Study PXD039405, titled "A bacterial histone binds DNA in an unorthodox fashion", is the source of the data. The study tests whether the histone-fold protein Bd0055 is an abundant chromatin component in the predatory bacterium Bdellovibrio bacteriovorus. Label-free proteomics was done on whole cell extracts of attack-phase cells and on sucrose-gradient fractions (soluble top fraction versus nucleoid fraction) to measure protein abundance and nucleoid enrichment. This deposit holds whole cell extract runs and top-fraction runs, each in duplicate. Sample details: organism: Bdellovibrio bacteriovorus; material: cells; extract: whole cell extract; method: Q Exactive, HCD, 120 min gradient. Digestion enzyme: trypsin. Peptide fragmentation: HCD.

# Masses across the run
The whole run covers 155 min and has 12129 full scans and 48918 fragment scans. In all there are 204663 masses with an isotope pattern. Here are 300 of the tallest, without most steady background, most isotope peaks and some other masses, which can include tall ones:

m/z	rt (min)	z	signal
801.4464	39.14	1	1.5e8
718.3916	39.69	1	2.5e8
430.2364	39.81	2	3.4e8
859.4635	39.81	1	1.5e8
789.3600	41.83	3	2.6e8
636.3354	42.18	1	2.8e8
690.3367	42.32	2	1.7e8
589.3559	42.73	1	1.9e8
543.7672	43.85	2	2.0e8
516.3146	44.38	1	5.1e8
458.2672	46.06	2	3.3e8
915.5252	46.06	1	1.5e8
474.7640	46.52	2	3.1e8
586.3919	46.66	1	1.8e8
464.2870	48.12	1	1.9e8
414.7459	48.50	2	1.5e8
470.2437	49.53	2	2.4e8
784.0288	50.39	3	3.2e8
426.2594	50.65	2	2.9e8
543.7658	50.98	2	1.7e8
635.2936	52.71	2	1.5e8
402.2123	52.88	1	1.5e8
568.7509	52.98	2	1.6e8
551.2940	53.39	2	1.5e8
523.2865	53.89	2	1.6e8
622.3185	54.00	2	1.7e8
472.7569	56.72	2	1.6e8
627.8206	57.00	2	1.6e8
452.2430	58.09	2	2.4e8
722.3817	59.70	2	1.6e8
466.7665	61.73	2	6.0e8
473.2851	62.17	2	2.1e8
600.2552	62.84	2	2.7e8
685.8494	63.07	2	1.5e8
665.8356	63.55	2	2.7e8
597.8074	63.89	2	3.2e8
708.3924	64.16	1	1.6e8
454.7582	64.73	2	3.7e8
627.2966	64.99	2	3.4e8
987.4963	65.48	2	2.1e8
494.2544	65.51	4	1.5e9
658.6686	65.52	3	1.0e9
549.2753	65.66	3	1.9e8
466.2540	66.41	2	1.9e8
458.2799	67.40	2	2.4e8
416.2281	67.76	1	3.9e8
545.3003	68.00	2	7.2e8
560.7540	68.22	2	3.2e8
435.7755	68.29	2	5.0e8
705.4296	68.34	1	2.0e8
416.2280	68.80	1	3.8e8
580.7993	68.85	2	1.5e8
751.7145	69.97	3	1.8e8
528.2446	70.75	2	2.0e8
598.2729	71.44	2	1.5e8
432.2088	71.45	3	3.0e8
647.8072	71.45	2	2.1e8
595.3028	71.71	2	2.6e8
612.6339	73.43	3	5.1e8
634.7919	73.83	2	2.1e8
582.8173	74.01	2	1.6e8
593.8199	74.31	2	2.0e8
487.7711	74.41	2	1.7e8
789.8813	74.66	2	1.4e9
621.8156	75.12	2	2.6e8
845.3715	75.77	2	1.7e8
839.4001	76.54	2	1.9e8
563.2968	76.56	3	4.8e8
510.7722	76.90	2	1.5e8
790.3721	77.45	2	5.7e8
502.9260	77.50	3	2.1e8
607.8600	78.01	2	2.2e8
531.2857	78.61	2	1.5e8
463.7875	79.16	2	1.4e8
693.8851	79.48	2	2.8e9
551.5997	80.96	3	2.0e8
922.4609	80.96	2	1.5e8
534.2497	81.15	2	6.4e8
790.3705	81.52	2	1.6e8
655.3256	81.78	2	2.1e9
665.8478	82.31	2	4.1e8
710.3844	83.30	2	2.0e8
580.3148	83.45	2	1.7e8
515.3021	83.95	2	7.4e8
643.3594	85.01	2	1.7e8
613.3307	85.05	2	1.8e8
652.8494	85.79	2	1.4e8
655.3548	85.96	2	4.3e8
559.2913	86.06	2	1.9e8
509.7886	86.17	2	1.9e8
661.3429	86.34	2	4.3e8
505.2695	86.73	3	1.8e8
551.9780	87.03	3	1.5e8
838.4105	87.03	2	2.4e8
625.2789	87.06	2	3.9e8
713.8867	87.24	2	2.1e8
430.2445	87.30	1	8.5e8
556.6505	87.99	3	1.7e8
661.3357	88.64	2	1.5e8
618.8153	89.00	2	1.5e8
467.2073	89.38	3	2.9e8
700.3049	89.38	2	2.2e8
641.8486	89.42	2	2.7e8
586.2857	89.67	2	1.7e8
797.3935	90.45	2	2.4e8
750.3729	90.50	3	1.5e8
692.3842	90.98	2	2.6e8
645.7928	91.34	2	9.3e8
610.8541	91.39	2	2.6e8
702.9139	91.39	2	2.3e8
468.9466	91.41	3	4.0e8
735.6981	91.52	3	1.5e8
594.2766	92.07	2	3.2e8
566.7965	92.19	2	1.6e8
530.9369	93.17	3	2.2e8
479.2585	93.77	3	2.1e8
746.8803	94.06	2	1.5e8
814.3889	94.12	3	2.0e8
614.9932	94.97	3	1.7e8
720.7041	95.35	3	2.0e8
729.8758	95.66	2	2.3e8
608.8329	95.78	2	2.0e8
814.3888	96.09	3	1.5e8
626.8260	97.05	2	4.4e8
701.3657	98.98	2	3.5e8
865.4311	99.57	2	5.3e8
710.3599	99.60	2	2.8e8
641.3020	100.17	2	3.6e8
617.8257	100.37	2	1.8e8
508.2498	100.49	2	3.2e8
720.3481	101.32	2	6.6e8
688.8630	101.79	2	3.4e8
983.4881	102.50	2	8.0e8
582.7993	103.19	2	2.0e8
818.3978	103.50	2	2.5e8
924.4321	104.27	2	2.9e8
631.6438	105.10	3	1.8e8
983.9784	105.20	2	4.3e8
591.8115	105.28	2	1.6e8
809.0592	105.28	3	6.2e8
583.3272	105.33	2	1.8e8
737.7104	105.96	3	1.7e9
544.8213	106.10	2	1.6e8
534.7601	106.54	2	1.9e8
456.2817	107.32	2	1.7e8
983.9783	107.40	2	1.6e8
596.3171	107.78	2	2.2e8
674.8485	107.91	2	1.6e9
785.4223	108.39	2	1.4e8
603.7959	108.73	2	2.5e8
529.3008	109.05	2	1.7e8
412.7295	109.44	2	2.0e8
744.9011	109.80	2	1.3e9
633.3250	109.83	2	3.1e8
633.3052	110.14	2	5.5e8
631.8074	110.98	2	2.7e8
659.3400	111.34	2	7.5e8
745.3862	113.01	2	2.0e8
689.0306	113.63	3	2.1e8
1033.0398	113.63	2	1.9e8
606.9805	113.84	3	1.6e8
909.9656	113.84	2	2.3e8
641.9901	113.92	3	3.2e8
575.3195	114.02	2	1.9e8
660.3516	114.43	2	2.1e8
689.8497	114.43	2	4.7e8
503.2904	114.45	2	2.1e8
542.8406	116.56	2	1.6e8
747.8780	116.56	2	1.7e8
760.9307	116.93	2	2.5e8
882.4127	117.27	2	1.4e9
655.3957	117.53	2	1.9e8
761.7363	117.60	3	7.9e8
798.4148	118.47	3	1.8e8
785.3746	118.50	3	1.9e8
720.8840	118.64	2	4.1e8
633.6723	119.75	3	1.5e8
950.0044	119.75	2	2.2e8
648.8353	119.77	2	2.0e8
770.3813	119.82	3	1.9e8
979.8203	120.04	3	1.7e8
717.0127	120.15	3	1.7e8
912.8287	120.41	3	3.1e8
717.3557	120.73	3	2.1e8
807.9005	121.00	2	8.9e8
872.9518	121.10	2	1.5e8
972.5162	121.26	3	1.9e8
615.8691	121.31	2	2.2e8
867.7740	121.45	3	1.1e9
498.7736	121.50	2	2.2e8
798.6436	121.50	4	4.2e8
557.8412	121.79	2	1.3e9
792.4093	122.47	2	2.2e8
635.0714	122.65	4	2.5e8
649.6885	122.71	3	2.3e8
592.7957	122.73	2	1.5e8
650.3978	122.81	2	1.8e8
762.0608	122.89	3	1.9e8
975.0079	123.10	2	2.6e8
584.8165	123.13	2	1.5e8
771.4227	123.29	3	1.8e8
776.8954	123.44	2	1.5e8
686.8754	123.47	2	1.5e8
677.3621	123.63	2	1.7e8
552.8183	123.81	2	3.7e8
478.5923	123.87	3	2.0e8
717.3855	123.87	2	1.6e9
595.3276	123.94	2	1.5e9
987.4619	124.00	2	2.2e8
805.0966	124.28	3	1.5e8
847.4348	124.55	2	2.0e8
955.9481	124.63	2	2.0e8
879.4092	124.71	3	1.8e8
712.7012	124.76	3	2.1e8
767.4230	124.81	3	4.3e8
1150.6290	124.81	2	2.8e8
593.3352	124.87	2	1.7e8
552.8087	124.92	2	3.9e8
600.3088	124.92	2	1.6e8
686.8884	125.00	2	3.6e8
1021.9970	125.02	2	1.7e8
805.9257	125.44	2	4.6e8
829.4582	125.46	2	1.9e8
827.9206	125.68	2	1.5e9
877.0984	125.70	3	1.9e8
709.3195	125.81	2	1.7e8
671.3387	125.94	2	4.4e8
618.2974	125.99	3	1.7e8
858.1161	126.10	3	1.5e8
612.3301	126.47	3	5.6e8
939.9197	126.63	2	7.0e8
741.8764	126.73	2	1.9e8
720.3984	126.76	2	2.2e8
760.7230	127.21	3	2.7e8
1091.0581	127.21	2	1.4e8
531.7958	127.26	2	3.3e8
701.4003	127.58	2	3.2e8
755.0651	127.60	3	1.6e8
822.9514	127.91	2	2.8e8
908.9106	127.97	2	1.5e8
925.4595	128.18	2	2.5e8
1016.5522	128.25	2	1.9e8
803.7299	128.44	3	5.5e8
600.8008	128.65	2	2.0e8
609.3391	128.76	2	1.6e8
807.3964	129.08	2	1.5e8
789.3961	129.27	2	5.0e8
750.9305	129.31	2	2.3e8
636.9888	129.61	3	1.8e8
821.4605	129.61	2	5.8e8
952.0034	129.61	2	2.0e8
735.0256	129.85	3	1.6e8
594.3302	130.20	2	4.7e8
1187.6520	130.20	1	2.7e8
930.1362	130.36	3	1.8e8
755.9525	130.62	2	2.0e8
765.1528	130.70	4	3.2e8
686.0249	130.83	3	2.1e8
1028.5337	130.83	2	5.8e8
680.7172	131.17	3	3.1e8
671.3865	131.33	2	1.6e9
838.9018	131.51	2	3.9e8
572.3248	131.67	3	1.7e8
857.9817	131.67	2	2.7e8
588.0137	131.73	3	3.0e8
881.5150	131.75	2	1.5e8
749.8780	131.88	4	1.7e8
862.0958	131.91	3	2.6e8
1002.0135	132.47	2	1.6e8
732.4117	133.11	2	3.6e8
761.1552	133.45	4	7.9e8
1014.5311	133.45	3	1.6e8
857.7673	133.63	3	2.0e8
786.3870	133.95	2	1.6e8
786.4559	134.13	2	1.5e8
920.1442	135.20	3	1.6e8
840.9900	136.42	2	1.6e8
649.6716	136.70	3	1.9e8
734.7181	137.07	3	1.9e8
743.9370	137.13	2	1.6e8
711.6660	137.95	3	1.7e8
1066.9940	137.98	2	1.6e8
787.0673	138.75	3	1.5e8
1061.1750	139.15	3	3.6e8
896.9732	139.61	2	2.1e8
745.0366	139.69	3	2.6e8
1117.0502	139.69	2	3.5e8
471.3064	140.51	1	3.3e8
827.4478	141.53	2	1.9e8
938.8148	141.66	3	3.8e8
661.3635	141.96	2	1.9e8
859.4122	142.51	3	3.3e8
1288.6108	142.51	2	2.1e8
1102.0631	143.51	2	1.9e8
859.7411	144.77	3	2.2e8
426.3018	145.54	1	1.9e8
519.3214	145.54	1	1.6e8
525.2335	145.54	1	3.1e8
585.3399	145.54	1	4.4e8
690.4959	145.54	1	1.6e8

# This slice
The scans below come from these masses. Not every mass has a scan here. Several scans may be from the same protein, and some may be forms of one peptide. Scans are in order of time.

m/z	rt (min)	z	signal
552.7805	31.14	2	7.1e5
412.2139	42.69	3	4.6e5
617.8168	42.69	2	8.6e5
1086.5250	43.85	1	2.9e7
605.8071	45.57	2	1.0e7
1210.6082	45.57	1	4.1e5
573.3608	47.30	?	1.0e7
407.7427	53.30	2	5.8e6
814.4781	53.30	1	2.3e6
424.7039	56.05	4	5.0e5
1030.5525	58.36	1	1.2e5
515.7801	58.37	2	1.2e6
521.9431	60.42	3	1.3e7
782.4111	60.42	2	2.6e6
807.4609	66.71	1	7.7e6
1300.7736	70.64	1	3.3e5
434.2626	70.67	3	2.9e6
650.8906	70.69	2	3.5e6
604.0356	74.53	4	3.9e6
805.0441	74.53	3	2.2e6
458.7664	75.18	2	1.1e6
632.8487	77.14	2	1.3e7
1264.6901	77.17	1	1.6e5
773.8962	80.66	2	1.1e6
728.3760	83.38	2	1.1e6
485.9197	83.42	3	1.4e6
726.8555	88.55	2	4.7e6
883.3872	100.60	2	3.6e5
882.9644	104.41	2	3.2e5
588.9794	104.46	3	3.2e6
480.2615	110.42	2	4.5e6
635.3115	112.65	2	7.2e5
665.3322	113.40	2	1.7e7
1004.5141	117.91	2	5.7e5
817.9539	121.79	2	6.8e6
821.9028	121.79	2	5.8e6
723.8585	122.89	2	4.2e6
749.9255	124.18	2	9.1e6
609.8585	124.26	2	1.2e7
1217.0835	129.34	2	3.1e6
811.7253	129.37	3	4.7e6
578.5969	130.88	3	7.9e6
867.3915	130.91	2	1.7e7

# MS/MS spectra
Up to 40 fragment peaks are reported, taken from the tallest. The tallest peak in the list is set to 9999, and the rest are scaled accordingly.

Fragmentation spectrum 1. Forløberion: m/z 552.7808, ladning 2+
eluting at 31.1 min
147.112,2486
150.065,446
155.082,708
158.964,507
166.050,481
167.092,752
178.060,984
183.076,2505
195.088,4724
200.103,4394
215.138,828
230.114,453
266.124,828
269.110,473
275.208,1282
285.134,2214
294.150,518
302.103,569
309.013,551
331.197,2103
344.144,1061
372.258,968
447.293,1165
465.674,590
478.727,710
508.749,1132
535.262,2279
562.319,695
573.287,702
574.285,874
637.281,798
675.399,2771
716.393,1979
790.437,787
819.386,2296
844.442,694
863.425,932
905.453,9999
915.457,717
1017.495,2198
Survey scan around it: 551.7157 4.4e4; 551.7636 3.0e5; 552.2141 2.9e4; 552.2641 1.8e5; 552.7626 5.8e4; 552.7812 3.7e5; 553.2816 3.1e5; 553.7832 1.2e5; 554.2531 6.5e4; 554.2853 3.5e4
First choice: AQDDLDTAKK
Estimated confidence: almost certain, 99%
Marked peaks:
147.112 y1+
183.076 b2-NH3+
200.103 b2+
275.208 y2+
344.144 int. DDL
447.293 y4+
508.749 y9-NH3++
562.319 y5+
675.399 y6+
790.437 y7+
905.453 y8+

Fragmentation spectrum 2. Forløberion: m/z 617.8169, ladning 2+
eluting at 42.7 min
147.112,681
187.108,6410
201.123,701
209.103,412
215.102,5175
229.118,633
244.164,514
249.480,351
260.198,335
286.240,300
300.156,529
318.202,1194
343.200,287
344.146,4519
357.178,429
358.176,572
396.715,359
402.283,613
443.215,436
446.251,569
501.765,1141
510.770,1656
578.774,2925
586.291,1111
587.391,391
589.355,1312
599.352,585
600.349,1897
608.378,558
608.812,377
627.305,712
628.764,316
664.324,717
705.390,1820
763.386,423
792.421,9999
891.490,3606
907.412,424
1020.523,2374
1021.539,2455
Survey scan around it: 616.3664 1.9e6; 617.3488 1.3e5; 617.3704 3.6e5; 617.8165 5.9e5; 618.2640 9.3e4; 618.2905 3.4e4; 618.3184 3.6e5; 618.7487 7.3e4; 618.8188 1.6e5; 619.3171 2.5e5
First choice: DVEVSSSEVRK
Estimated confidence: almost certain, 99%
Marked peaks:
147.112 y1+
187.108 a2+
201.123 int. VE-CO
215.102 b2+
229.118 int. VE
344.146 b3+
396.715 y7++
402.283 y3+
443.215 b4+
446.251 y8++
501.765 y9-H2O++
510.770 y9++
600.349 y5-H2O+
608.812 parent-H2O++
705.390 y6+
792.421 y7+
891.490 y8+
1020.523 y9+

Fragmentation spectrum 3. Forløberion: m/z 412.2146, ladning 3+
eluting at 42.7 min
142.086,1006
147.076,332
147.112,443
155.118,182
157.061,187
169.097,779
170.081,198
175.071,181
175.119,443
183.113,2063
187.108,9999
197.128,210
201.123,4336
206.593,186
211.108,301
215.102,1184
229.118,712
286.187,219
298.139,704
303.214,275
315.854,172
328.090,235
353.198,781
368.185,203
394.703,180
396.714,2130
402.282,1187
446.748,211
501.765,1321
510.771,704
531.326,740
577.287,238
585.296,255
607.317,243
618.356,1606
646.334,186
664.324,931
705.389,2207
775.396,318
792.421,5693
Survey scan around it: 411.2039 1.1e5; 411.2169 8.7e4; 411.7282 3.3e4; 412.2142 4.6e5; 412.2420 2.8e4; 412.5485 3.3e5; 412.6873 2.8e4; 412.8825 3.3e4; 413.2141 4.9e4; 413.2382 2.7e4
The same neutral mass as scan 2, at another charge and at about the same time. Shared peaks include that scan's b2+, y1+, y3+, y6+, y7+, y7++ and y9++.
First choice: DVEVSSSEVRK
Estimated confidence: almost certain, 99%
Marked peaks:
147.076 int. SS-CO
147.112 y1+
157.061 int. SS-H2O
175.071 int. SS
187.108 a2+
201.123 int. VE-CO
211.108 int. VE-H2O
215.102 b2+
229.118 int. VE
286.187 y2-NH3+
303.214 y2+
353.198 y6++
396.714 y7++
402.282 y3+
501.765 y9-H2O++
510.771 y9++
531.326 y4+
618.356 y5+
705.389 y6+
775.396 y7-NH3+
792.421 y7+

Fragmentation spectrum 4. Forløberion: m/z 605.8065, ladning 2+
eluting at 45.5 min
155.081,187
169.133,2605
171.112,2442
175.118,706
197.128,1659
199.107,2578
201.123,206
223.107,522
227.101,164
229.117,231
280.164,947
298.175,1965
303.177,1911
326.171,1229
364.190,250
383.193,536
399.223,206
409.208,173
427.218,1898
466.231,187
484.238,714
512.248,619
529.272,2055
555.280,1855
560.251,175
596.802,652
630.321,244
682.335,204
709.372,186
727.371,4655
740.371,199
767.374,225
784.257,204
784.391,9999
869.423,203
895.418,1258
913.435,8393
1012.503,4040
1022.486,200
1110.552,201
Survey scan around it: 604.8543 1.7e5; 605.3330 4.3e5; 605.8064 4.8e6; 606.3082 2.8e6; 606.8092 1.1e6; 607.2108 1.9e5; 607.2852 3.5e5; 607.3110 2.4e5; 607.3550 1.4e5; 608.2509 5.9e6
First choice: TPVEGPTPEQR
Estimated confidence: almost certain, 99%
Marked peaks:
155.081 int. GP
169.133 int. PV-CO
171.112 a2+
175.118 y1+
197.128 int. PV
199.107 b2+
201.123 int. VE-CO
227.101 int. PE
229.117 int. VE
280.164 b3-H2O+
298.175 b3+
303.177 y2+
326.171 int. PVE
364.190 y6++
383.193 int. PVEG
399.223 a4+
409.208 b4-H2O+
427.218 b4+
466.231 b5-H2O+
484.238 b5+
512.248 y4-NH3+
529.272 y4+
555.280 y10++
596.802 parent-H2O++
630.321 y5+
682.335 b7+
727.371 y6+
784.391 y7+
895.418 y8-H2O+
913.435 y8+
1012.503 y9+

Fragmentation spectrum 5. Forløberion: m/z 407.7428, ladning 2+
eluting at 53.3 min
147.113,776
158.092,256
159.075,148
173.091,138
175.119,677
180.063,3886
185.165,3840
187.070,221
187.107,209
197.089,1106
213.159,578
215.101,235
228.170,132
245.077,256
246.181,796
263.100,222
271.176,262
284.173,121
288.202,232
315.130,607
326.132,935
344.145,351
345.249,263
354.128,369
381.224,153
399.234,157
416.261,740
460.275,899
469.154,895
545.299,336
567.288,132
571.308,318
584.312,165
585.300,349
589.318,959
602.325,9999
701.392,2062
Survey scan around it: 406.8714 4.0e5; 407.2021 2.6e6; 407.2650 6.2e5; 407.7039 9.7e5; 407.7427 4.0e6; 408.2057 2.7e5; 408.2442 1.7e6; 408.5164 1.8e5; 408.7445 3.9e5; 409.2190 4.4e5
First choice: LVGEQLR
Estimated confidence: highly likely, 95%
Marked peaks:
158.092 y1-NH3+
159.075 int. GE-CO
175.119 y1+
185.165 a2+
187.070 int. GE
213.159 b2+
271.176 y2-NH3+
288.202 y2+
315.130 int. GEQ
399.234 parent-NH3++
416.261 y3+
545.299 y4+
584.312 y5-H2O+
585.300 y5-NH3+
602.325 y5+
701.392 y6+

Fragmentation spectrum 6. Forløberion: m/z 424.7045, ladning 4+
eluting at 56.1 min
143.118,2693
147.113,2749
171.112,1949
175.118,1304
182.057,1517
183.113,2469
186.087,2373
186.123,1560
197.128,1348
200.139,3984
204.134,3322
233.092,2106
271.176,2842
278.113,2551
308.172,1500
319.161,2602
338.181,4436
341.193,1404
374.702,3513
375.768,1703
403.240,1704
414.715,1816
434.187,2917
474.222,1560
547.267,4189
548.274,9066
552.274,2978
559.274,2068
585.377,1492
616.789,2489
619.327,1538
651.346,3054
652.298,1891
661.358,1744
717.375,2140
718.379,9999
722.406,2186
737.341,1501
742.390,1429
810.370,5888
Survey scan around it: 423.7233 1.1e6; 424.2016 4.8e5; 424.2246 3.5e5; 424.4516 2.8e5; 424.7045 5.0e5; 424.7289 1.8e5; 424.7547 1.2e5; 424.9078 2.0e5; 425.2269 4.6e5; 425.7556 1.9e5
First choice: YNLADGIHPNEEGHK selected as M+2
Estimated confidence: almost certain, 98%
Marked peaks:
147.113 y1+
278.113 b2+
308.172 int. GIH
341.193 y3+
474.222 y8++
548.274 b10++
559.274 y10++
616.789 y11++
652.298 y12++
810.370 y7+

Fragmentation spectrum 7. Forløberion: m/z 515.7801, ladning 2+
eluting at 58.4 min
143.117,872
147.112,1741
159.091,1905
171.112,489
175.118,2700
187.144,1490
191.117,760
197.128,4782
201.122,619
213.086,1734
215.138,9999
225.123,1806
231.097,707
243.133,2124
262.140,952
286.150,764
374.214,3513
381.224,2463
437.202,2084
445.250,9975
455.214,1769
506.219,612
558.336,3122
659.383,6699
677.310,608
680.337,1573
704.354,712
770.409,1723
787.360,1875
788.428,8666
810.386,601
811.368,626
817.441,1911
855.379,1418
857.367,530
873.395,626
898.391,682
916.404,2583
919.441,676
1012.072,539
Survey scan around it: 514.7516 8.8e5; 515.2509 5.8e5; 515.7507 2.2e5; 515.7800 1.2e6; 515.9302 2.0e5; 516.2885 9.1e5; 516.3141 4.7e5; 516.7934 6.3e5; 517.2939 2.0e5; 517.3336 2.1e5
First choice: EIETLAAQR
Estimated confidence: almost certain, 99%
Marked peaks:
175.118 y1+
213.086 int. ET-H2O
215.138 a2+
225.123 b2-H2O+
231.097 int. ET
243.133 b2+
286.150 y2-NH3+
374.214 y3+
445.250 y4+
455.214 b4-H2O+
558.336 y5+
659.383 y6+
770.409 y7-H2O+
788.428 y7+

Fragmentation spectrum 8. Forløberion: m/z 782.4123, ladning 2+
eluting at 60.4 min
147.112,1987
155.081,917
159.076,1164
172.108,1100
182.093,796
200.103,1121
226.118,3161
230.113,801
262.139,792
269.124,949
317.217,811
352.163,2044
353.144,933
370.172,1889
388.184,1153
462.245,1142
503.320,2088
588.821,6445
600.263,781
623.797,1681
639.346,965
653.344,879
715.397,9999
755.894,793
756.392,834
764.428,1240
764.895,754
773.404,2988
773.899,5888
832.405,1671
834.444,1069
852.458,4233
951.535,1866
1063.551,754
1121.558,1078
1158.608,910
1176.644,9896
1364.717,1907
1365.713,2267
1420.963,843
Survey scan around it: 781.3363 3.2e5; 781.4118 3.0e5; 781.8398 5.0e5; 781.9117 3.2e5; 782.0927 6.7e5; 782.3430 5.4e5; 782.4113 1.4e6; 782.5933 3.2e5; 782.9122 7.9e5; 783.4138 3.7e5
First choice: QASTPQVHPDLSGVK
Estimated confidence: almost certain, 99%
Marked peaks:
147.112 y1+
159.076 int. AS
172.108 a2+
182.093 b2-H2O+
200.103 b2+
226.118 int. PQ
269.124 b3-H2O+
370.172 b4-H2O+
388.184 b4+
462.245 int. PQVH
503.320 y5+
588.821 y11++
639.346 y12++
715.397 y7+
773.404 parent-H2O++
773.899 parent-NH3++
832.405 b8-NH3+
834.444 y8-H2O+
852.458 y8+
951.535 y9+
1176.644 y11+
1364.717 y13+
1365.713 y13+ isotope

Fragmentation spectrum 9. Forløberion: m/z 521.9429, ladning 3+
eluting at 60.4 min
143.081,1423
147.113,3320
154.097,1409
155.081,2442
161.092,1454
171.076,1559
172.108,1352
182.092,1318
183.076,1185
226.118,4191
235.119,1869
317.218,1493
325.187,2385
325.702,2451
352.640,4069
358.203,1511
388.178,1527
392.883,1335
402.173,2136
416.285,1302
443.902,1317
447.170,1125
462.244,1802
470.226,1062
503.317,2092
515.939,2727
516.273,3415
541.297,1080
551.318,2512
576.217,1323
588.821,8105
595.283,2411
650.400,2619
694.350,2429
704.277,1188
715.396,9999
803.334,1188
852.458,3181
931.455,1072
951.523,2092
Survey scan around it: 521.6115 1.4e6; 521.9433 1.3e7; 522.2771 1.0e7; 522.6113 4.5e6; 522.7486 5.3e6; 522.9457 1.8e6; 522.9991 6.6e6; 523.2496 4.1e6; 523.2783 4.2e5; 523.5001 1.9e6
Same neutral mass as scan 8, at another charge and at about the same time. Shared peaks include that scan's b4+, y1+, y5+, y7+, y8+, y9+ and y11++.
First choice: QASTPQVHPDLSGVK
Estimated confidence: highly likely, 90%
Marked peaks:
147.113 y1+
172.108 a2+
182.092 b2-H2O+
183.076 b2-NH3+
226.118 int. PQ
235.119 int. HP
325.187 int. PQV
358.203 y7++
388.178 b4+
462.244 int. PQVH
470.226 int. PDLSG
503.317 y5+
515.939 parent-H2O+++
516.273 parent-H2O+++ isotope
588.821 y11++
595.283 b6-H2O+
694.350 b7-H2O+
715.396 y7+
852.458 y8+
951.523 y9+
Likely co-fragmented peptide: HGDHEQVVFC[+57.0215]NDPHVGLK/4 at m/z 522.75, with y3+ 317.218, y4+ 416.285, b4+ 447.170, b5+ 576.217, y6+ 650.400, b6+ 704.277

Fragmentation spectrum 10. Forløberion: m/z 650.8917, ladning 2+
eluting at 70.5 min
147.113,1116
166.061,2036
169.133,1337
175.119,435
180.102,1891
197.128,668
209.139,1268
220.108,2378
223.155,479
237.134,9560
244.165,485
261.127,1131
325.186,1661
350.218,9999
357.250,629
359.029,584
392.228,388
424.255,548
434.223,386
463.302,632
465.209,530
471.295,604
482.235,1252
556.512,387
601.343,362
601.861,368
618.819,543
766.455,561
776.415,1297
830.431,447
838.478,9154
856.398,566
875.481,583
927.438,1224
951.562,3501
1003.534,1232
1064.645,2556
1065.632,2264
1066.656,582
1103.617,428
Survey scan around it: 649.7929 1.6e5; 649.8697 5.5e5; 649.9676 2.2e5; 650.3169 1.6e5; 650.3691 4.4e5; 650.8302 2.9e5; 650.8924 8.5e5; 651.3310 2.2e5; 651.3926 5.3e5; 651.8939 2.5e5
First choice: VHIIPAAQNPLK
Estimated confidence: almost certain, 99%
Marked peaks:
147.113 y1+
209.139 a2+
237.134 b2+
325.186 int. NPL
350.218 b3+
357.250 y3+
463.302 b4+
471.295 y4+
482.235 int. PAAQN
838.478 y8+
951.562 y9+
1064.645 y10+

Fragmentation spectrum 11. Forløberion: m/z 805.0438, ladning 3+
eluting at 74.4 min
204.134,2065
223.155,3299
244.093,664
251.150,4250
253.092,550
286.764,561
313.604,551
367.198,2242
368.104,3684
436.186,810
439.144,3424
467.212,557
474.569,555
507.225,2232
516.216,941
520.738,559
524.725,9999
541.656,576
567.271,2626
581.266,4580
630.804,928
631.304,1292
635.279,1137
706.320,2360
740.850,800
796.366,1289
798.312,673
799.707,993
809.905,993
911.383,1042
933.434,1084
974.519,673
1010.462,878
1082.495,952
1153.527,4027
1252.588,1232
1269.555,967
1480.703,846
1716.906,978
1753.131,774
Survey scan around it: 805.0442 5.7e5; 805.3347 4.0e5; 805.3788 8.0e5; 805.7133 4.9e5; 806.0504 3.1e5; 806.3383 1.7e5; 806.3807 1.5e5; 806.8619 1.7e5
First choice: HLSDNTQHDLVGYNLAQAC[+57.0215]EK
Estimated confidence: almost certain, 99%
Marked peaks:
223.155 a2+
251.150 b2+
253.092 int. HD
436.186 y3+
467.212 b8++
507.225 y4+
516.216 b9-NH3++
524.725 b9++
581.266 b10++
630.804 b11++
631.304 b11++ isotope
635.279 y5+
706.320 y6+
740.850 b13++
796.366 b7+
933.434 b8+
1153.527 y10+
1252.588 y11+
1480.703 b13+

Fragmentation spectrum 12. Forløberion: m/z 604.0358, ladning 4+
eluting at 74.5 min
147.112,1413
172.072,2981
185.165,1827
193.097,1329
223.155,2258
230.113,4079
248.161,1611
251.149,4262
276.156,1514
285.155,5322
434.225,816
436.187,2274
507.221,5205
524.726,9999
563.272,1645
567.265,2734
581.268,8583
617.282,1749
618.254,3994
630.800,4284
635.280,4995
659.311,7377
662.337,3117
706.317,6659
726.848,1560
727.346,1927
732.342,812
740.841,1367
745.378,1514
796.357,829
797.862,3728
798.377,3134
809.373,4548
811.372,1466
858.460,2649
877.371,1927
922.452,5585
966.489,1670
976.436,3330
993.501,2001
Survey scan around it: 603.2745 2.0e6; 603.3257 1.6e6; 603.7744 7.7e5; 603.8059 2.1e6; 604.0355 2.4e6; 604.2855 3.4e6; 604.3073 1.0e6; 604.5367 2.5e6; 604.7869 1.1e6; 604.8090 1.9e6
The same neutral mass as scan 11, at another charge and at about the same time. The peaks in common include scan 11's b9++, b10++, b11++, b13++, y3+, y4+, y5+ and y6+.
First choice: HLSDNTQHDLVGYNLAQAC[+57.0215]EK
Estimated confidence: almost certain, 99%
Marked peaks:
147.112 y1+
223.155 a2+
230.113 int. TQ
251.149 b2+
276.156 y2+
436.187 y3+
507.221 y4+
524.726 b9++
581.268 b10++
618.254 y5-NH3+
630.800 b11++
635.280 y5+
659.311 b12++
706.317 y6+
740.841 b13++
796.357 b7+
797.862 b14++

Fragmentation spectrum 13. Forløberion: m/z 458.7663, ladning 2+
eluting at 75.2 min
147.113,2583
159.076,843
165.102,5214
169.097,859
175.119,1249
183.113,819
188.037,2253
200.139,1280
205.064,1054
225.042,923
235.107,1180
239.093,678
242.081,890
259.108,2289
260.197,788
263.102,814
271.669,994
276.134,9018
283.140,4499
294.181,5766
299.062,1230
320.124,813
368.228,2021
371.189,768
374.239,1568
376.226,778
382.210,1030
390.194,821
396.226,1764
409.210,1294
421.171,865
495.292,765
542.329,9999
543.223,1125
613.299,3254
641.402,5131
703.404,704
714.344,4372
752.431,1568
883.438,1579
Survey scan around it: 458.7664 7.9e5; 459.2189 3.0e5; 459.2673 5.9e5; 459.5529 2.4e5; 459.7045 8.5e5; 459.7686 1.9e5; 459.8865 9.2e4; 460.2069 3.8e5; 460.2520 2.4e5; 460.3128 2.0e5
First choice: FQVPANIK
Estimated confidence: almost certain, 99%
Marked peaks:
147.113 y1+
259.108 b2-NH3+
260.197 y2+
271.669 y5++
276.134 b2+
283.140 int. PAN
374.239 y3+
382.210 int. VPAN
396.226 int. QVPA
542.329 y5+
641.402 y6+
752.431 y7-NH3+

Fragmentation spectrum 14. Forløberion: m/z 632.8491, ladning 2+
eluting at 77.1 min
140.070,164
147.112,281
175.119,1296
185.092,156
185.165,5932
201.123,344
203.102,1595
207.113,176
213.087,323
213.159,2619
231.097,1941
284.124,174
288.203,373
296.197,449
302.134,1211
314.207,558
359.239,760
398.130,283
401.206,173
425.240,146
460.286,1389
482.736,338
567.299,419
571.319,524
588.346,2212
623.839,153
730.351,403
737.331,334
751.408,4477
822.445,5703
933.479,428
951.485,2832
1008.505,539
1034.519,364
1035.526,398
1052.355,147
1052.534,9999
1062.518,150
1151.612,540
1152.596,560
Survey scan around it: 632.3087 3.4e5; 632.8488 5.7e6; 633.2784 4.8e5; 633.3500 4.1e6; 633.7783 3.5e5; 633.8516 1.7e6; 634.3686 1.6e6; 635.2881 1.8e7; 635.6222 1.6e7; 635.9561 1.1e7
First choice: LVTEAYQTAIR
Estimated confidence: highly likely, 95%
Marked peaks:
175.119 y1+
185.165 a2+
201.123 int. VT
203.102 int. TE-CO
213.087 int. TE-H2O
213.159 b2+
231.097 int. TE
284.124 int. TEA-H2O
288.203 y2+
296.197 b3-H2O+
302.134 int. TEA
314.207 b3+
359.239 y3+
425.240 b4-H2O+
460.286 y4+
567.299 y10-H2O++
571.319 y5-NH3+
588.346 y5+
623.839 parent-H2O++
751.408 y6+
822.445 y7+
933.479 y8-H2O+
951.485 y8+
1034.519 y9-H2O+
1035.526 y9-H2O+ isotope
1052.534 y9+
1151.612 y10+

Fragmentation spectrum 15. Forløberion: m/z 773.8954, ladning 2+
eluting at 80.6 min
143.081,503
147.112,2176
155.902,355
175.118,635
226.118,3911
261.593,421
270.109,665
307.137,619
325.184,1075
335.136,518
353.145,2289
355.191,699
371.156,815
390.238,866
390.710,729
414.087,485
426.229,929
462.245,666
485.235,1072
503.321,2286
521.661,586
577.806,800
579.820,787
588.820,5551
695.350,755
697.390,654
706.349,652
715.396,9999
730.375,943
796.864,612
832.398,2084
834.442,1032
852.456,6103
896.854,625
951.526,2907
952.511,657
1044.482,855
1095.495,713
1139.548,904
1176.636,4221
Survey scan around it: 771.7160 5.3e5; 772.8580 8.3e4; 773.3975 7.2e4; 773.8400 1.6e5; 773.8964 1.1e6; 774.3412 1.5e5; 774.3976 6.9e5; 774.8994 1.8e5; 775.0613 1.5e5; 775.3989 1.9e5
Against scan 9, this peptide measures about 17.03 Da lighter. Shared peaks include scan 9's y1+, y5+, y7+, y8+, y9+ and y11++. Moved by the same mass: that scan's b4+ to 371.156.
First choice: [-17.0265]-QASTPQVHPDLSGVK
Estimated confidence: almost certain, 99%
Marked peaks:
147.112 y1+
226.118 int. PQ
270.109 b3+
325.184 int. PQV
353.145 b4-H2O+
371.156 b4+
390.238 y4+
462.245 int. PQVH
503.321 y5+
579.820 y11-H2O++
588.820 y11++
697.390 y7-H2O+
715.396 y7+
832.398 b8+
834.442 y8-H2O+
852.456 y8+
951.526 y9+
1044.482 b10+
1139.548 b11-H2O+
1176.636 y11+

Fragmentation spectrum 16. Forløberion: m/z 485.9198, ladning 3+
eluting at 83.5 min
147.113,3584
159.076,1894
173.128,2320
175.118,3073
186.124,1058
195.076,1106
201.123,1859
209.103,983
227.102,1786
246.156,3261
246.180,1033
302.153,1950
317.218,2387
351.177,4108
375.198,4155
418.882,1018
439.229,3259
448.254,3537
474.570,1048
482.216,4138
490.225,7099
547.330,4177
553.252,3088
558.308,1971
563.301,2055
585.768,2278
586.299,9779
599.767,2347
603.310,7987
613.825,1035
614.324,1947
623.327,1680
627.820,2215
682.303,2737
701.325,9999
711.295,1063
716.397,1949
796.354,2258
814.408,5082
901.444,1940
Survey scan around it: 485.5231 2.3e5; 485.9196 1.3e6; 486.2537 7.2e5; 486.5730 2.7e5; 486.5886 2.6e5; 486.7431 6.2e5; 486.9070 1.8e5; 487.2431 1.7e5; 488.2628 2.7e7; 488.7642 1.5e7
First choice: HAAAMAENIVMAVK
Estimated confidence: almost certain, 99%
Marked peaks:
147.113 y1+
209.103 b2+
246.180 y2+
302.153 int. VMA
317.218 y3+
351.177 b4+
448.254 y4+
482.216 b5+
547.330 y5+
553.252 b6+
682.303 b7+
796.354 b8+

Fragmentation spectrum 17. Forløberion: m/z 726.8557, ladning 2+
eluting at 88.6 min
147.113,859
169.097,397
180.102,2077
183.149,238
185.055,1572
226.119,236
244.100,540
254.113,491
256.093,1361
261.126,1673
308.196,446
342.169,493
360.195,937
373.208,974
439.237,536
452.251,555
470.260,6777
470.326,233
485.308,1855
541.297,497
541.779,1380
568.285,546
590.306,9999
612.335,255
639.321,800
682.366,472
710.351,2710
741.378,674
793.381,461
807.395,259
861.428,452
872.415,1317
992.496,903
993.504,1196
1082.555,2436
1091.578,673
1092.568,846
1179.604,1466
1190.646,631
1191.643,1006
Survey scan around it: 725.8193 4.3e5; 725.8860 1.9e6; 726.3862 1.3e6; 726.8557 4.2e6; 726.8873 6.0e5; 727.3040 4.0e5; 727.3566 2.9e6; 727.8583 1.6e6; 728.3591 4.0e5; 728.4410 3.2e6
First choice: DSAPPLMEAAPPEK
Estimated confidence: almost certain, 99%
Marked peaks:
147.113 y1+
169.097 int. AP
185.055 b2-H2O+
256.093 b3-H2O+
308.196 int. PPL
373.208 y3+
439.237 int. PPLM
452.251 y4-H2O+
470.260 y4+
541.297 y5+
541.779 y10++
590.306 y11++
612.335 y6+
741.378 y7+
872.415 y8+
1082.555 y10+
1179.604 y11+
Likely co-fragmented peptide: LM[+15.9949]VVSEQYPQLK/2 at m/z 725.89, with b2+ 261.126, b3+ 360.195, y4+ 485.308, y8+ 992.496, y9+ 1091.578, y10+ 1190.646

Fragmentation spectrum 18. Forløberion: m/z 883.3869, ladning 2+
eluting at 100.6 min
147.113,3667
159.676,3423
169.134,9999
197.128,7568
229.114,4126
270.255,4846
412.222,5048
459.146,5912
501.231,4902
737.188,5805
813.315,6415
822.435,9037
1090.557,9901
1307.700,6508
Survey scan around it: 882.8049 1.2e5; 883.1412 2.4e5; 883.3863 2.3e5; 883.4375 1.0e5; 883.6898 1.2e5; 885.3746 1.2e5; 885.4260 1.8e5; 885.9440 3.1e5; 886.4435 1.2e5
First choice: LDM[+15.9949]EEYM[+15.9949]GYVENLK
Estimated confidence: about even, 60%
Also possible: none of these (about even, 40%)
Marked peaks:
147.113 y1+
229.114 b2+
822.435 y7+

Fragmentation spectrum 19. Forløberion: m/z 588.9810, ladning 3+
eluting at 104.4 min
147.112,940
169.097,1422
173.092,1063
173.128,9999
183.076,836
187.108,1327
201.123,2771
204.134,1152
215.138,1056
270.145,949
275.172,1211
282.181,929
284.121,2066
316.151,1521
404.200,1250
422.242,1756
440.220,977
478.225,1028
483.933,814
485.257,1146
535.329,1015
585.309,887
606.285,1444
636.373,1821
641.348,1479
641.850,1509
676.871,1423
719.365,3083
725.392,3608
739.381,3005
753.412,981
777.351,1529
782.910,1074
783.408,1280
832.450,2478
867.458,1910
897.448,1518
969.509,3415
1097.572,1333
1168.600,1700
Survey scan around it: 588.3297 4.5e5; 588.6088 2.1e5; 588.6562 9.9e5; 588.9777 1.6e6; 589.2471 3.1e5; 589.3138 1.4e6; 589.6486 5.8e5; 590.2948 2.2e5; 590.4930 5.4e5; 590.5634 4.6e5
First choice: SLDPALAQHLLQSSER
Estimated confidence: almost certain, 99%
Marked peaks:
169.097 int. PA
173.128 a2+
201.123 b2+
282.181 int. PAL
284.121 int. DPA
316.151 b3+
478.225 y4+
483.933 y13+++
485.257 y8++
606.285 y5+
641.348 y11++
641.850 y11++ isotope
676.871 y12++
719.365 y6+
725.392 y13++
782.910 y14++
783.408 y14++ isotope
832.450 y7+
969.509 y8+
1097.572 y9+
1168.600 y10+

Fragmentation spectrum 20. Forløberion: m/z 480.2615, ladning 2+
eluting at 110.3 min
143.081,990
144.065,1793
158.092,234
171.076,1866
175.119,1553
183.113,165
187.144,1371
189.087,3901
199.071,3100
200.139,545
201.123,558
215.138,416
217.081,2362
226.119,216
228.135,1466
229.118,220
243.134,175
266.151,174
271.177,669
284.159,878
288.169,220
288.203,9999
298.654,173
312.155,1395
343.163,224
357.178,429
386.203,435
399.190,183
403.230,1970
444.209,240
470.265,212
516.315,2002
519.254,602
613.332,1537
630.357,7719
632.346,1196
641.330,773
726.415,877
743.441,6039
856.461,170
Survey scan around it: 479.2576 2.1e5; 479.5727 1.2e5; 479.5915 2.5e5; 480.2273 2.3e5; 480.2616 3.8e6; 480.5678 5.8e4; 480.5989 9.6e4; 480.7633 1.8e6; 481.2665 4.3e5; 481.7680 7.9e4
First choice: ELSNVIER
Estimated confidence: about even, 50%
Also possible: ELSNIVER (less likely, 10%); ELSNVEIR (less likely, 5%); none of these (less likely, 35%)
These differ by one swap of neighbours.
Marked peaks under the best match:
158.092 y1-NH3+
175.119 y1+
215.138 a2+
243.134 b2+
312.155 b3-H2O+
444.209 b4+
516.315 y4+
613.332 y5-NH3+
630.357 y5+

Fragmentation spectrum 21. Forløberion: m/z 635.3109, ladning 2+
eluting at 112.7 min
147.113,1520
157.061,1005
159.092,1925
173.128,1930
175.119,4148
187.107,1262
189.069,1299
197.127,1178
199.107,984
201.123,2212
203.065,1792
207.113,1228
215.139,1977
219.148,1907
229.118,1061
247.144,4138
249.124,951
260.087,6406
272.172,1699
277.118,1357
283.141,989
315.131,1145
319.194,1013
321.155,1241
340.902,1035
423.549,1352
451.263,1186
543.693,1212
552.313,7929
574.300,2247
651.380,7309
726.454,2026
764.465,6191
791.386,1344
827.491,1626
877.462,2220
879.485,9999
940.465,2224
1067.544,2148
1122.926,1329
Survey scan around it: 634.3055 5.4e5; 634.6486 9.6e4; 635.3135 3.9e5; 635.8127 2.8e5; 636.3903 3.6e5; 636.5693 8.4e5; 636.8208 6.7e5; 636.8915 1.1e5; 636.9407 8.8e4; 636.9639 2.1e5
First choice: SDGMDLVTIYR
Estimated confidence: almost certain, 99%
Marked peaks:
173.128 int. VT-CO
175.119 y1+
189.069 int. GM
197.127 int. TI-H2O
201.123 int. VT
203.065 b2+
215.139 int. TI
229.118 int. DL
260.087 b3+
321.155 y2-NH3+
451.263 y3+
552.313 y4+
651.380 y5+
764.465 y6+
879.485 y7+
1067.544 y9+

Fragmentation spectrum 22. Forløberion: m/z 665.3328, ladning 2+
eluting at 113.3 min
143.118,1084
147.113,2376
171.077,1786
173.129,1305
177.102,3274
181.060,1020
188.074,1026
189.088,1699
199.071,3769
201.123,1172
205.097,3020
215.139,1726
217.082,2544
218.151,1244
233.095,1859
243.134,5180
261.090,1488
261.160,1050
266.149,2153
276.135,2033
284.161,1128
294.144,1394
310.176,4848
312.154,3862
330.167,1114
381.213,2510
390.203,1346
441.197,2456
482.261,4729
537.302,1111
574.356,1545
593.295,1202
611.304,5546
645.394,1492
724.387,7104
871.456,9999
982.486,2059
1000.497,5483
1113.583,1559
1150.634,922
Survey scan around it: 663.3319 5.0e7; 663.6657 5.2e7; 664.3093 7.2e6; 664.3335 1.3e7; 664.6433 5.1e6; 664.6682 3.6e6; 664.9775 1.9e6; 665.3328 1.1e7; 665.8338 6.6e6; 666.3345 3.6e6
First choice: ESLEFLETAYK
Estimated confidence: almost certain, 99%
Marked peaks:
147.113 y1+
173.129 int. SL-CO
189.088 a2+
199.071 b2-H2O+
201.123 int. SL
215.139 int. LE-CO
217.082 b2+
243.134 int. LE
261.160 int. FL
310.176 y2+
312.154 b3-H2O+
330.167 b3+
381.213 y3+
390.203 int. LEF
441.197 b4-H2O+
482.261 y4+
593.295 y5-H2O+
611.304 y5+
724.387 y6+
871.456 y7+
982.486 y8-H2O+
1000.497 y8+
1113.583 y9+

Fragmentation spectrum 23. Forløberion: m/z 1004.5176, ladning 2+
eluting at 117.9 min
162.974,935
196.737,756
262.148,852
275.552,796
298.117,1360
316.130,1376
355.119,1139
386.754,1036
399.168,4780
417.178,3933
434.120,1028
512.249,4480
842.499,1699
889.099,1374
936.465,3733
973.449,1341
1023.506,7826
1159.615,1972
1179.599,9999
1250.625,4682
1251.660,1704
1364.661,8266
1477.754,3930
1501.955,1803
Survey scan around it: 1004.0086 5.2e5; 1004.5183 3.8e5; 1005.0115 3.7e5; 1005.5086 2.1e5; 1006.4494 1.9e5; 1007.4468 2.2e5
First choice: EWTIINAGVSGSTTASGLSR selected as M+1
Estimated confidence: highly likely, 90%
Marked peaks:
262.148 y2+
298.117 b2-H2O+
316.130 b2+
399.168 b3-H2O+
417.178 b3+
512.249 y11++
936.465 y10+
1023.506 y11+
1179.599 y13+
1250.625 y14+
1364.661 y15+
1477.754 y16+

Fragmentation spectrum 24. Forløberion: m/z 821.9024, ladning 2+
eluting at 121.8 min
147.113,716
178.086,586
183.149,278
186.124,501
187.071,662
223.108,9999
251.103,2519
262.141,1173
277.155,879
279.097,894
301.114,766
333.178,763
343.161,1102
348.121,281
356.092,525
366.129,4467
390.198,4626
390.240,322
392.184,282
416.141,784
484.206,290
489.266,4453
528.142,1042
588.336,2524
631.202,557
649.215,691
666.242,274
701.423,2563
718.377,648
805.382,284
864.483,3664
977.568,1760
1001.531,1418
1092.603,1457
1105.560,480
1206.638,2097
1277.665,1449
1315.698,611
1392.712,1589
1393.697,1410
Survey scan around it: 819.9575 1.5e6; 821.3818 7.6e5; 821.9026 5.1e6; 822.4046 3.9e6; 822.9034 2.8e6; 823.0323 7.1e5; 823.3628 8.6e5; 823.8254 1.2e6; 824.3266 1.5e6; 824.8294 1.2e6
First choice: SYDANDLYLVVGADK
Estimated confidence: almost certain, 99%
Marked peaks:
147.113 y1+
187.071 int. DA
223.108 a2+
251.103 b2+
262.141 y2+
277.155 int. LY
279.097 int. YD
301.114 int. DAN
333.178 y3+
343.161 int. NDL
348.121 b3-H2O+
366.129 b3+
390.198 y4+
390.240 int. LYL
392.184 int. DLY
416.141 int. DAND
489.266 y5+
588.336 y6+
649.215 b6-NH3+
666.242 b6+
701.423 y7+
864.483 y8+
977.568 y9+
1092.603 y10+
1206.638 y11+
1277.665 y12+
1392.712 y13+

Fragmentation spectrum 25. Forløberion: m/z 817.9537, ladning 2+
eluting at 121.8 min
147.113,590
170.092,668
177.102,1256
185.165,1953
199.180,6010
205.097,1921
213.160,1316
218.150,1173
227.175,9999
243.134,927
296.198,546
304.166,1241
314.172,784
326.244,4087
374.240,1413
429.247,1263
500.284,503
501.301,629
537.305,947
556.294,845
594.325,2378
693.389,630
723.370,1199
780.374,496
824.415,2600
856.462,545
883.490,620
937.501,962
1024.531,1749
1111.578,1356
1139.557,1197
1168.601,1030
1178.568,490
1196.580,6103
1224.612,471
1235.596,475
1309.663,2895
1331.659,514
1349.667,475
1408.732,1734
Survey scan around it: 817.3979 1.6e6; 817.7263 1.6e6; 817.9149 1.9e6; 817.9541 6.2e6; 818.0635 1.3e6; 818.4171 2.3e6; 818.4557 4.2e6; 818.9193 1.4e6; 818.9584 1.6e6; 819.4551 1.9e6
First choice: LIVLGDSLTEGYGVAK
Estimated confidence: almost certain, 99%
Marked peaks:
147.113 y1+
185.165 int. IV-CO
199.180 a2+
213.160 int. IV
218.150 y2+
227.175 b2+
326.244 b3+
374.240 y4+
537.305 y5+
594.325 y6+
723.370 y7+
824.415 y8+
937.501 y9+
1024.531 y10+
1139.557 y11+
1178.568 y12-H2O+
1196.580 y12+
1309.663 y13+
1408.732 y14+

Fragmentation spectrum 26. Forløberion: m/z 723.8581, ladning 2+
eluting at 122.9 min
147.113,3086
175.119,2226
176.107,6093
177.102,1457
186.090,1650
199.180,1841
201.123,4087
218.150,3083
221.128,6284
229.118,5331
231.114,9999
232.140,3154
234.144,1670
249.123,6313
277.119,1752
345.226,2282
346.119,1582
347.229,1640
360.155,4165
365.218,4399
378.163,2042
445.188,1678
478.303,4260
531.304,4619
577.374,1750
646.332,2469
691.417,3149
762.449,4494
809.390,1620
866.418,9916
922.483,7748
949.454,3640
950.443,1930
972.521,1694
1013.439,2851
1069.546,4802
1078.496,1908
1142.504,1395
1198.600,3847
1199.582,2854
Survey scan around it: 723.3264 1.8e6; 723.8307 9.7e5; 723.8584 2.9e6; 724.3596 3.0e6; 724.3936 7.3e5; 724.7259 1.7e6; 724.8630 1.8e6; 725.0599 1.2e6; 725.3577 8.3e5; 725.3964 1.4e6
First choice: FTEFC[+57.0215]ANVLFAK
Estimated confidence: almost certain, 99%
Marked peaks:
147.113 y1+
201.123 y2-NH3+
218.150 y2+
221.128 a2+
231.114 b2-H2O+
249.123 b2+
277.119 int. EF
346.119 int. C[+57.0215]AN
360.155 b3-H2O+
365.218 y3+
378.163 b3+
445.188 int. C[+57.0215]ANV
478.303 y4+
577.374 y5+
691.417 y6+
762.449 y7+
922.483 y8+
1069.546 y9+
1198.600 y10+

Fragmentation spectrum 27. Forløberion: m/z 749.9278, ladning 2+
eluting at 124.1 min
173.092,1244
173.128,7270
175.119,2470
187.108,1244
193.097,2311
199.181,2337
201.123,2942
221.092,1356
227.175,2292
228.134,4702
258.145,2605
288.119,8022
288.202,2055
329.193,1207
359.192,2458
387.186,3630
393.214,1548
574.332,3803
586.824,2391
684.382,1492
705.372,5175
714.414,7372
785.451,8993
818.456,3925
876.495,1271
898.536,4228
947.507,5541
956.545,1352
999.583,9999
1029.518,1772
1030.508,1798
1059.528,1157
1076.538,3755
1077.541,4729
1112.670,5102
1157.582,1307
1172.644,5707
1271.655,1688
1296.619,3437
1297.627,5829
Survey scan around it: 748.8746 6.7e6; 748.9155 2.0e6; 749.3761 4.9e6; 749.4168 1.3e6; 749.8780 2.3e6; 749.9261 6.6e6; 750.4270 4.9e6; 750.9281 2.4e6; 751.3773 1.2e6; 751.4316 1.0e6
First choice: TADVITLAPSEILR
Estimated confidence: almost certain, 99%
Marked peaks:
173.092 b2+
175.119 y1+
288.119 b3+
288.202 y2+
359.192 a4+
387.186 b4+
898.536 y8+
999.583 y9+
1112.670 y10+
Likely co-fragmented peptide: SLGYEELMSQALR/2 at m/z 748.87, with b2+ 201.123, b3+ 258.145, y5+ 574.332, y6+ 705.372, y7+ 818.456, y9+ 1076.538, y11+ 1296.619

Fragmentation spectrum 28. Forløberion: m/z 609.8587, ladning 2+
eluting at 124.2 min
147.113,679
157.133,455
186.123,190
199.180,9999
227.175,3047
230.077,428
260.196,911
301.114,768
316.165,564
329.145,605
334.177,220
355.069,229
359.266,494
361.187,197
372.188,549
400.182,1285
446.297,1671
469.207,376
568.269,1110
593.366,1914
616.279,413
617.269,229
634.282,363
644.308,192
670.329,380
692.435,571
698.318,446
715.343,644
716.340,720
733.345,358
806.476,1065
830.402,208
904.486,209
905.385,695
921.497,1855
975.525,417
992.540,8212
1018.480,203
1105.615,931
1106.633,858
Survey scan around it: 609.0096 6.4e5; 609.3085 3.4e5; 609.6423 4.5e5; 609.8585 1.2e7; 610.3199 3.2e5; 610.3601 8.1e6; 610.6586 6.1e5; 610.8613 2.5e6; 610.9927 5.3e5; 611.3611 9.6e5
First choice: IIADNVFSVLK
Estimated confidence: almost certain, 99%
Marked peaks:
147.113 y1+
199.180 a2+
227.175 b2+
230.077 int. DN
260.196 y2+
301.114 int. ADN
316.165 int. VFS-H2O
329.145 int. DNV
334.177 int. VFS
359.266 y3+
361.187 int. NVF
400.182 int. ADNV
446.297 y4+
593.366 y5+
692.435 y6+
806.476 y7+
921.497 y8+
992.540 y9+
1105.615 y10+

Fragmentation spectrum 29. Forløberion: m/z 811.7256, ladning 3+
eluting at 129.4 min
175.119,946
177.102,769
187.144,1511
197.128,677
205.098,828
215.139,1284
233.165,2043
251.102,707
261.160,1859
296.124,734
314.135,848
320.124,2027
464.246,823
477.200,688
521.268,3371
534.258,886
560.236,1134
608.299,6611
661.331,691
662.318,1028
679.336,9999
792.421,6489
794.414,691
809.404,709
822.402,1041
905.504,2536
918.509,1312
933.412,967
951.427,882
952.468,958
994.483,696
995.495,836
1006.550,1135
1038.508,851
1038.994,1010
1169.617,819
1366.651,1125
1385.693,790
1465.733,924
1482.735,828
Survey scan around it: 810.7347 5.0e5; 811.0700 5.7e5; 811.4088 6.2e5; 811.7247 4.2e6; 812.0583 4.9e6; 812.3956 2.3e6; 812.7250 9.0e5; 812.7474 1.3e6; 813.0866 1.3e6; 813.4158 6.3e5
First choice: GFDLTQMSAPSEYTLIASGTSTR
Estimated confidence: almost certain, 99%
Marked peaks:
175.119 y1+
177.102 a2+
187.144 int. LT-CO
197.128 int. LT-H2O
205.098 b2+
215.139 int. LT
296.124 int. PSE-H2O
314.135 int. PSE
320.124 b3+
464.246 y4+
477.200 int. PSEY
521.268 y5+
534.258 b5+
608.299 y6+
661.331 y7-H2O+
662.318 b6+
679.336 y7+
792.421 y8+
905.504 y9+
933.412 b9-H2O+
951.427 b9+
1006.550 y10+
1169.617 y11+
1385.693 y13+
1482.735 y14+

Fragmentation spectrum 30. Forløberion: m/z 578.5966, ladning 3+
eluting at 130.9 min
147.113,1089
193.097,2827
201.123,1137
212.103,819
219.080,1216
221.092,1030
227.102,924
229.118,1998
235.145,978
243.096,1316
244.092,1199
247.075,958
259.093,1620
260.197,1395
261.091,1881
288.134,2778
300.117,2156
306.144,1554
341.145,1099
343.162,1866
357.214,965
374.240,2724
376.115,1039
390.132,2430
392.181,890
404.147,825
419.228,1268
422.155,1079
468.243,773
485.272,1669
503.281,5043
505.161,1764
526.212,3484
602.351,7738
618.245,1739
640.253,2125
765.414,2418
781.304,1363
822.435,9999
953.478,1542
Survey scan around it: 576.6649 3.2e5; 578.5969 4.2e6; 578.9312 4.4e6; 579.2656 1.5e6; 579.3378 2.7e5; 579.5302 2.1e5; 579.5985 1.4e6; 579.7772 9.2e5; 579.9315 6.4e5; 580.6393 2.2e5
First choice: LDMEEYMGYVENLK
Estimated confidence: almost certain, 99%
Marked peaks:
147.113 y1+
193.097 int. GY-CO
201.123 a2+
219.080 int. DM-CO
221.092 int. GY
229.118 b2+
244.092 int. EN
247.075 int. DM
259.093 int. EE
260.197 y2+
261.091 int. ME
343.162 int. VEN
357.214 y3-NH3+
374.240 y3+
376.115 int. DME
390.132 int. MEE
392.181 int. YVE
404.147 int. EEY-H2O
422.155 int. EEY
485.272 y4-H2O+
503.281 y4+
505.161 int. DMEE
602.351 y5+
618.245 b5+
765.414 y6+
781.304 b6+
822.435 y7+
953.478 y8+

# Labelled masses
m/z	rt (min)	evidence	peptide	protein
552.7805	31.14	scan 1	AQDDLDTAKK	HEPN domain-containing protein (Q6MPQ9)
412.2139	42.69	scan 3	DVEVSSSEVRK	rsfS
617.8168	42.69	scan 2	DVEVSSSEVRK	rsfS
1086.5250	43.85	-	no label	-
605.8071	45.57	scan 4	TPVEGPTPEQR	rsfS
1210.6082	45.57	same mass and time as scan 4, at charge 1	TPVEGPTPEQR	rsfS
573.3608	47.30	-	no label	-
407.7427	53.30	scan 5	LVGEQLR	HEPN domain-containing protein (Q6MPQ9)
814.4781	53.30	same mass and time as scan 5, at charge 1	LVGEQLR	HEPN domain-containing protein (Q6MPQ9)
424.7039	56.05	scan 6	YNLADGIHPNEEGHK selected as M+2	Lipase/acylhydrolase domain protein (Q6MQW3)
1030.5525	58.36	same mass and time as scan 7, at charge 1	EIETLAAQR	Putative cAMP-dependent protein kinase (Q6MMX0)
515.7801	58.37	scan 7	EIETLAAQR	Putative cAMP-dependent protein kinase (Q6MMX0)
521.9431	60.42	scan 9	QASTPQVHPDLSGVK	J domain-containing protein (Q6MNU7)
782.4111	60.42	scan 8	QASTPQVHPDLSGVK	J domain-containing protein (Q6MNU7)
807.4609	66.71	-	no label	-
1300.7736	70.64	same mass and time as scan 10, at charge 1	VHIIPAAQNPLK	rsfS
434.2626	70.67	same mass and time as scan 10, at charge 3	VHIIPAAQNPLK	rsfS
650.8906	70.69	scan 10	VHIIPAAQNPLK	rsfS
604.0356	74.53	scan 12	HLSDNTQHDLVGYNLAQAC[+57.0215]EK	HEPN domain-containing protein (Q6MPQ9)
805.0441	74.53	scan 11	HLSDNTQHDLVGYNLAQAC[+57.0215]EK	HEPN domain-containing protein (Q6MPQ9)
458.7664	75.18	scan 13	FQVPANIK	Putative cAMP-dependent protein kinase (Q6MMX0)
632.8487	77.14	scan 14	LVTEAYQTAIR	J domain-containing protein (Q6MNU7)
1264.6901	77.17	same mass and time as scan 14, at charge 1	LVTEAYQTAIR	J domain-containing protein (Q6MNU7)
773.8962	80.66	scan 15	[-17.0265]-QASTPQVHPDLSGVK	J domain-containing protein (Q6MNU7)
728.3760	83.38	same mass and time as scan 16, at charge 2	HAAAMAENIVMAVK	rsfS
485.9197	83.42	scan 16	HAAAMAENIVMAVK	rsfS
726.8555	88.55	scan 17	DSAPPLMEAAPPEK	J domain-containing protein (Q6MNU7)
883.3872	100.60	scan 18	LDM[+15.9949]EEYM[+15.9949]GYVENLK (uncertain)	HEPN domain-containing protein (Q6MPQ9), if the peptide is right
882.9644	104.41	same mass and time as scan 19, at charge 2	SLDPALAQHLLQSSER	Putative cAMP-dependent protein kinase (Q6MMX0)
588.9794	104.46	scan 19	SLDPALAQHLLQSSER	Putative cAMP-dependent protein kinase (Q6MMX0)
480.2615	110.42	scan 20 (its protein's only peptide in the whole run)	ELSNVIER (only a guess)	atoC, if the peptide is right (rests on one peptide)
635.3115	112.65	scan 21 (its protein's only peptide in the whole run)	SDGMDLVTIYR	Ferric uptake regulator-like protein (Q6MMH5) (rests on one peptide)
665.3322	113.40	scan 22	ESLEFLETAYK	J domain-containing protein (Q6MNU7)
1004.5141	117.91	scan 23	EWTIINAGVSGSTTASGLSR selected as M+1	Lipase/acylhydrolase domain protein (Q6MQW3)
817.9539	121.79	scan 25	LIVLGDSLTEGYGVAK	Lipase/acylhydrolase domain protein (Q6MQW3)
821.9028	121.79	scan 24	SYDANDLYLVVGADK	rsfS
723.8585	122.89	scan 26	FTEFC[+57.0215]ANVLFAK	rsfS
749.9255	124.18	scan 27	TADVITLAPSEILR	Putative cAMP-dependent protein kinase (Q6MMX0)
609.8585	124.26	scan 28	IIADNVFSVLK	Lipase/acylhydrolase domain protein (Q6MQW3)
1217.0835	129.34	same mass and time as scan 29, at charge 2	GFDLTQMSAPSEYTLIASGTSTR	rsfS
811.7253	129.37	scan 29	GFDLTQMSAPSEYTLIASGTSTR	rsfS
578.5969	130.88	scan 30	LDMEEYMGYVENLK	HEPN domain-containing protein (Q6MPQ9)
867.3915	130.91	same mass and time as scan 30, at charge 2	LDMEEYMGYVENLK	HEPN domain-containing protein (Q6MPQ9)

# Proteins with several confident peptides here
- Scans 1, 5, 11, 12 and 30: 4 peptides of HEPN domain-containing protein (Bd0786, Q6MPQ9). These scans cover residues 12-42, 104-117 and 119-125 of its 127 residues. Scan 18 may belong here too.
- Scans 2, 3, 4, 10, 16, 24, 26 and 29: 7 peptides of Multifunctional fusion protein (rsfS, Q6MGS6). These scans cover residues 33-55, 95-109, 176-186, 225-236 and 243-279 of its 342 residues.
- Scans 6, 23, 25 and 28: 4 peptides of Lipase/acylhydrolase domain protein (Bd0340, Q6MQW3). These scans cover residues 22-37, 56-75 and 171-196 of its 199 residues.
- Scans 7, 13, 19 and 27: 4 peptides of Putative cAMP-dependent protein kinase (Bd1502, Q6MMX0). These scans cover residues 169-192, 246-259 and 401-409 of its 416 residues.
- Scans 8, 9, 14, 15, 17 and 22: 4 peptides of J domain-containing protein (Bd1136, Q6MNU7). These scans cover residues 40-53, 62-76, 107-117 and 122-132 of its 139 residues.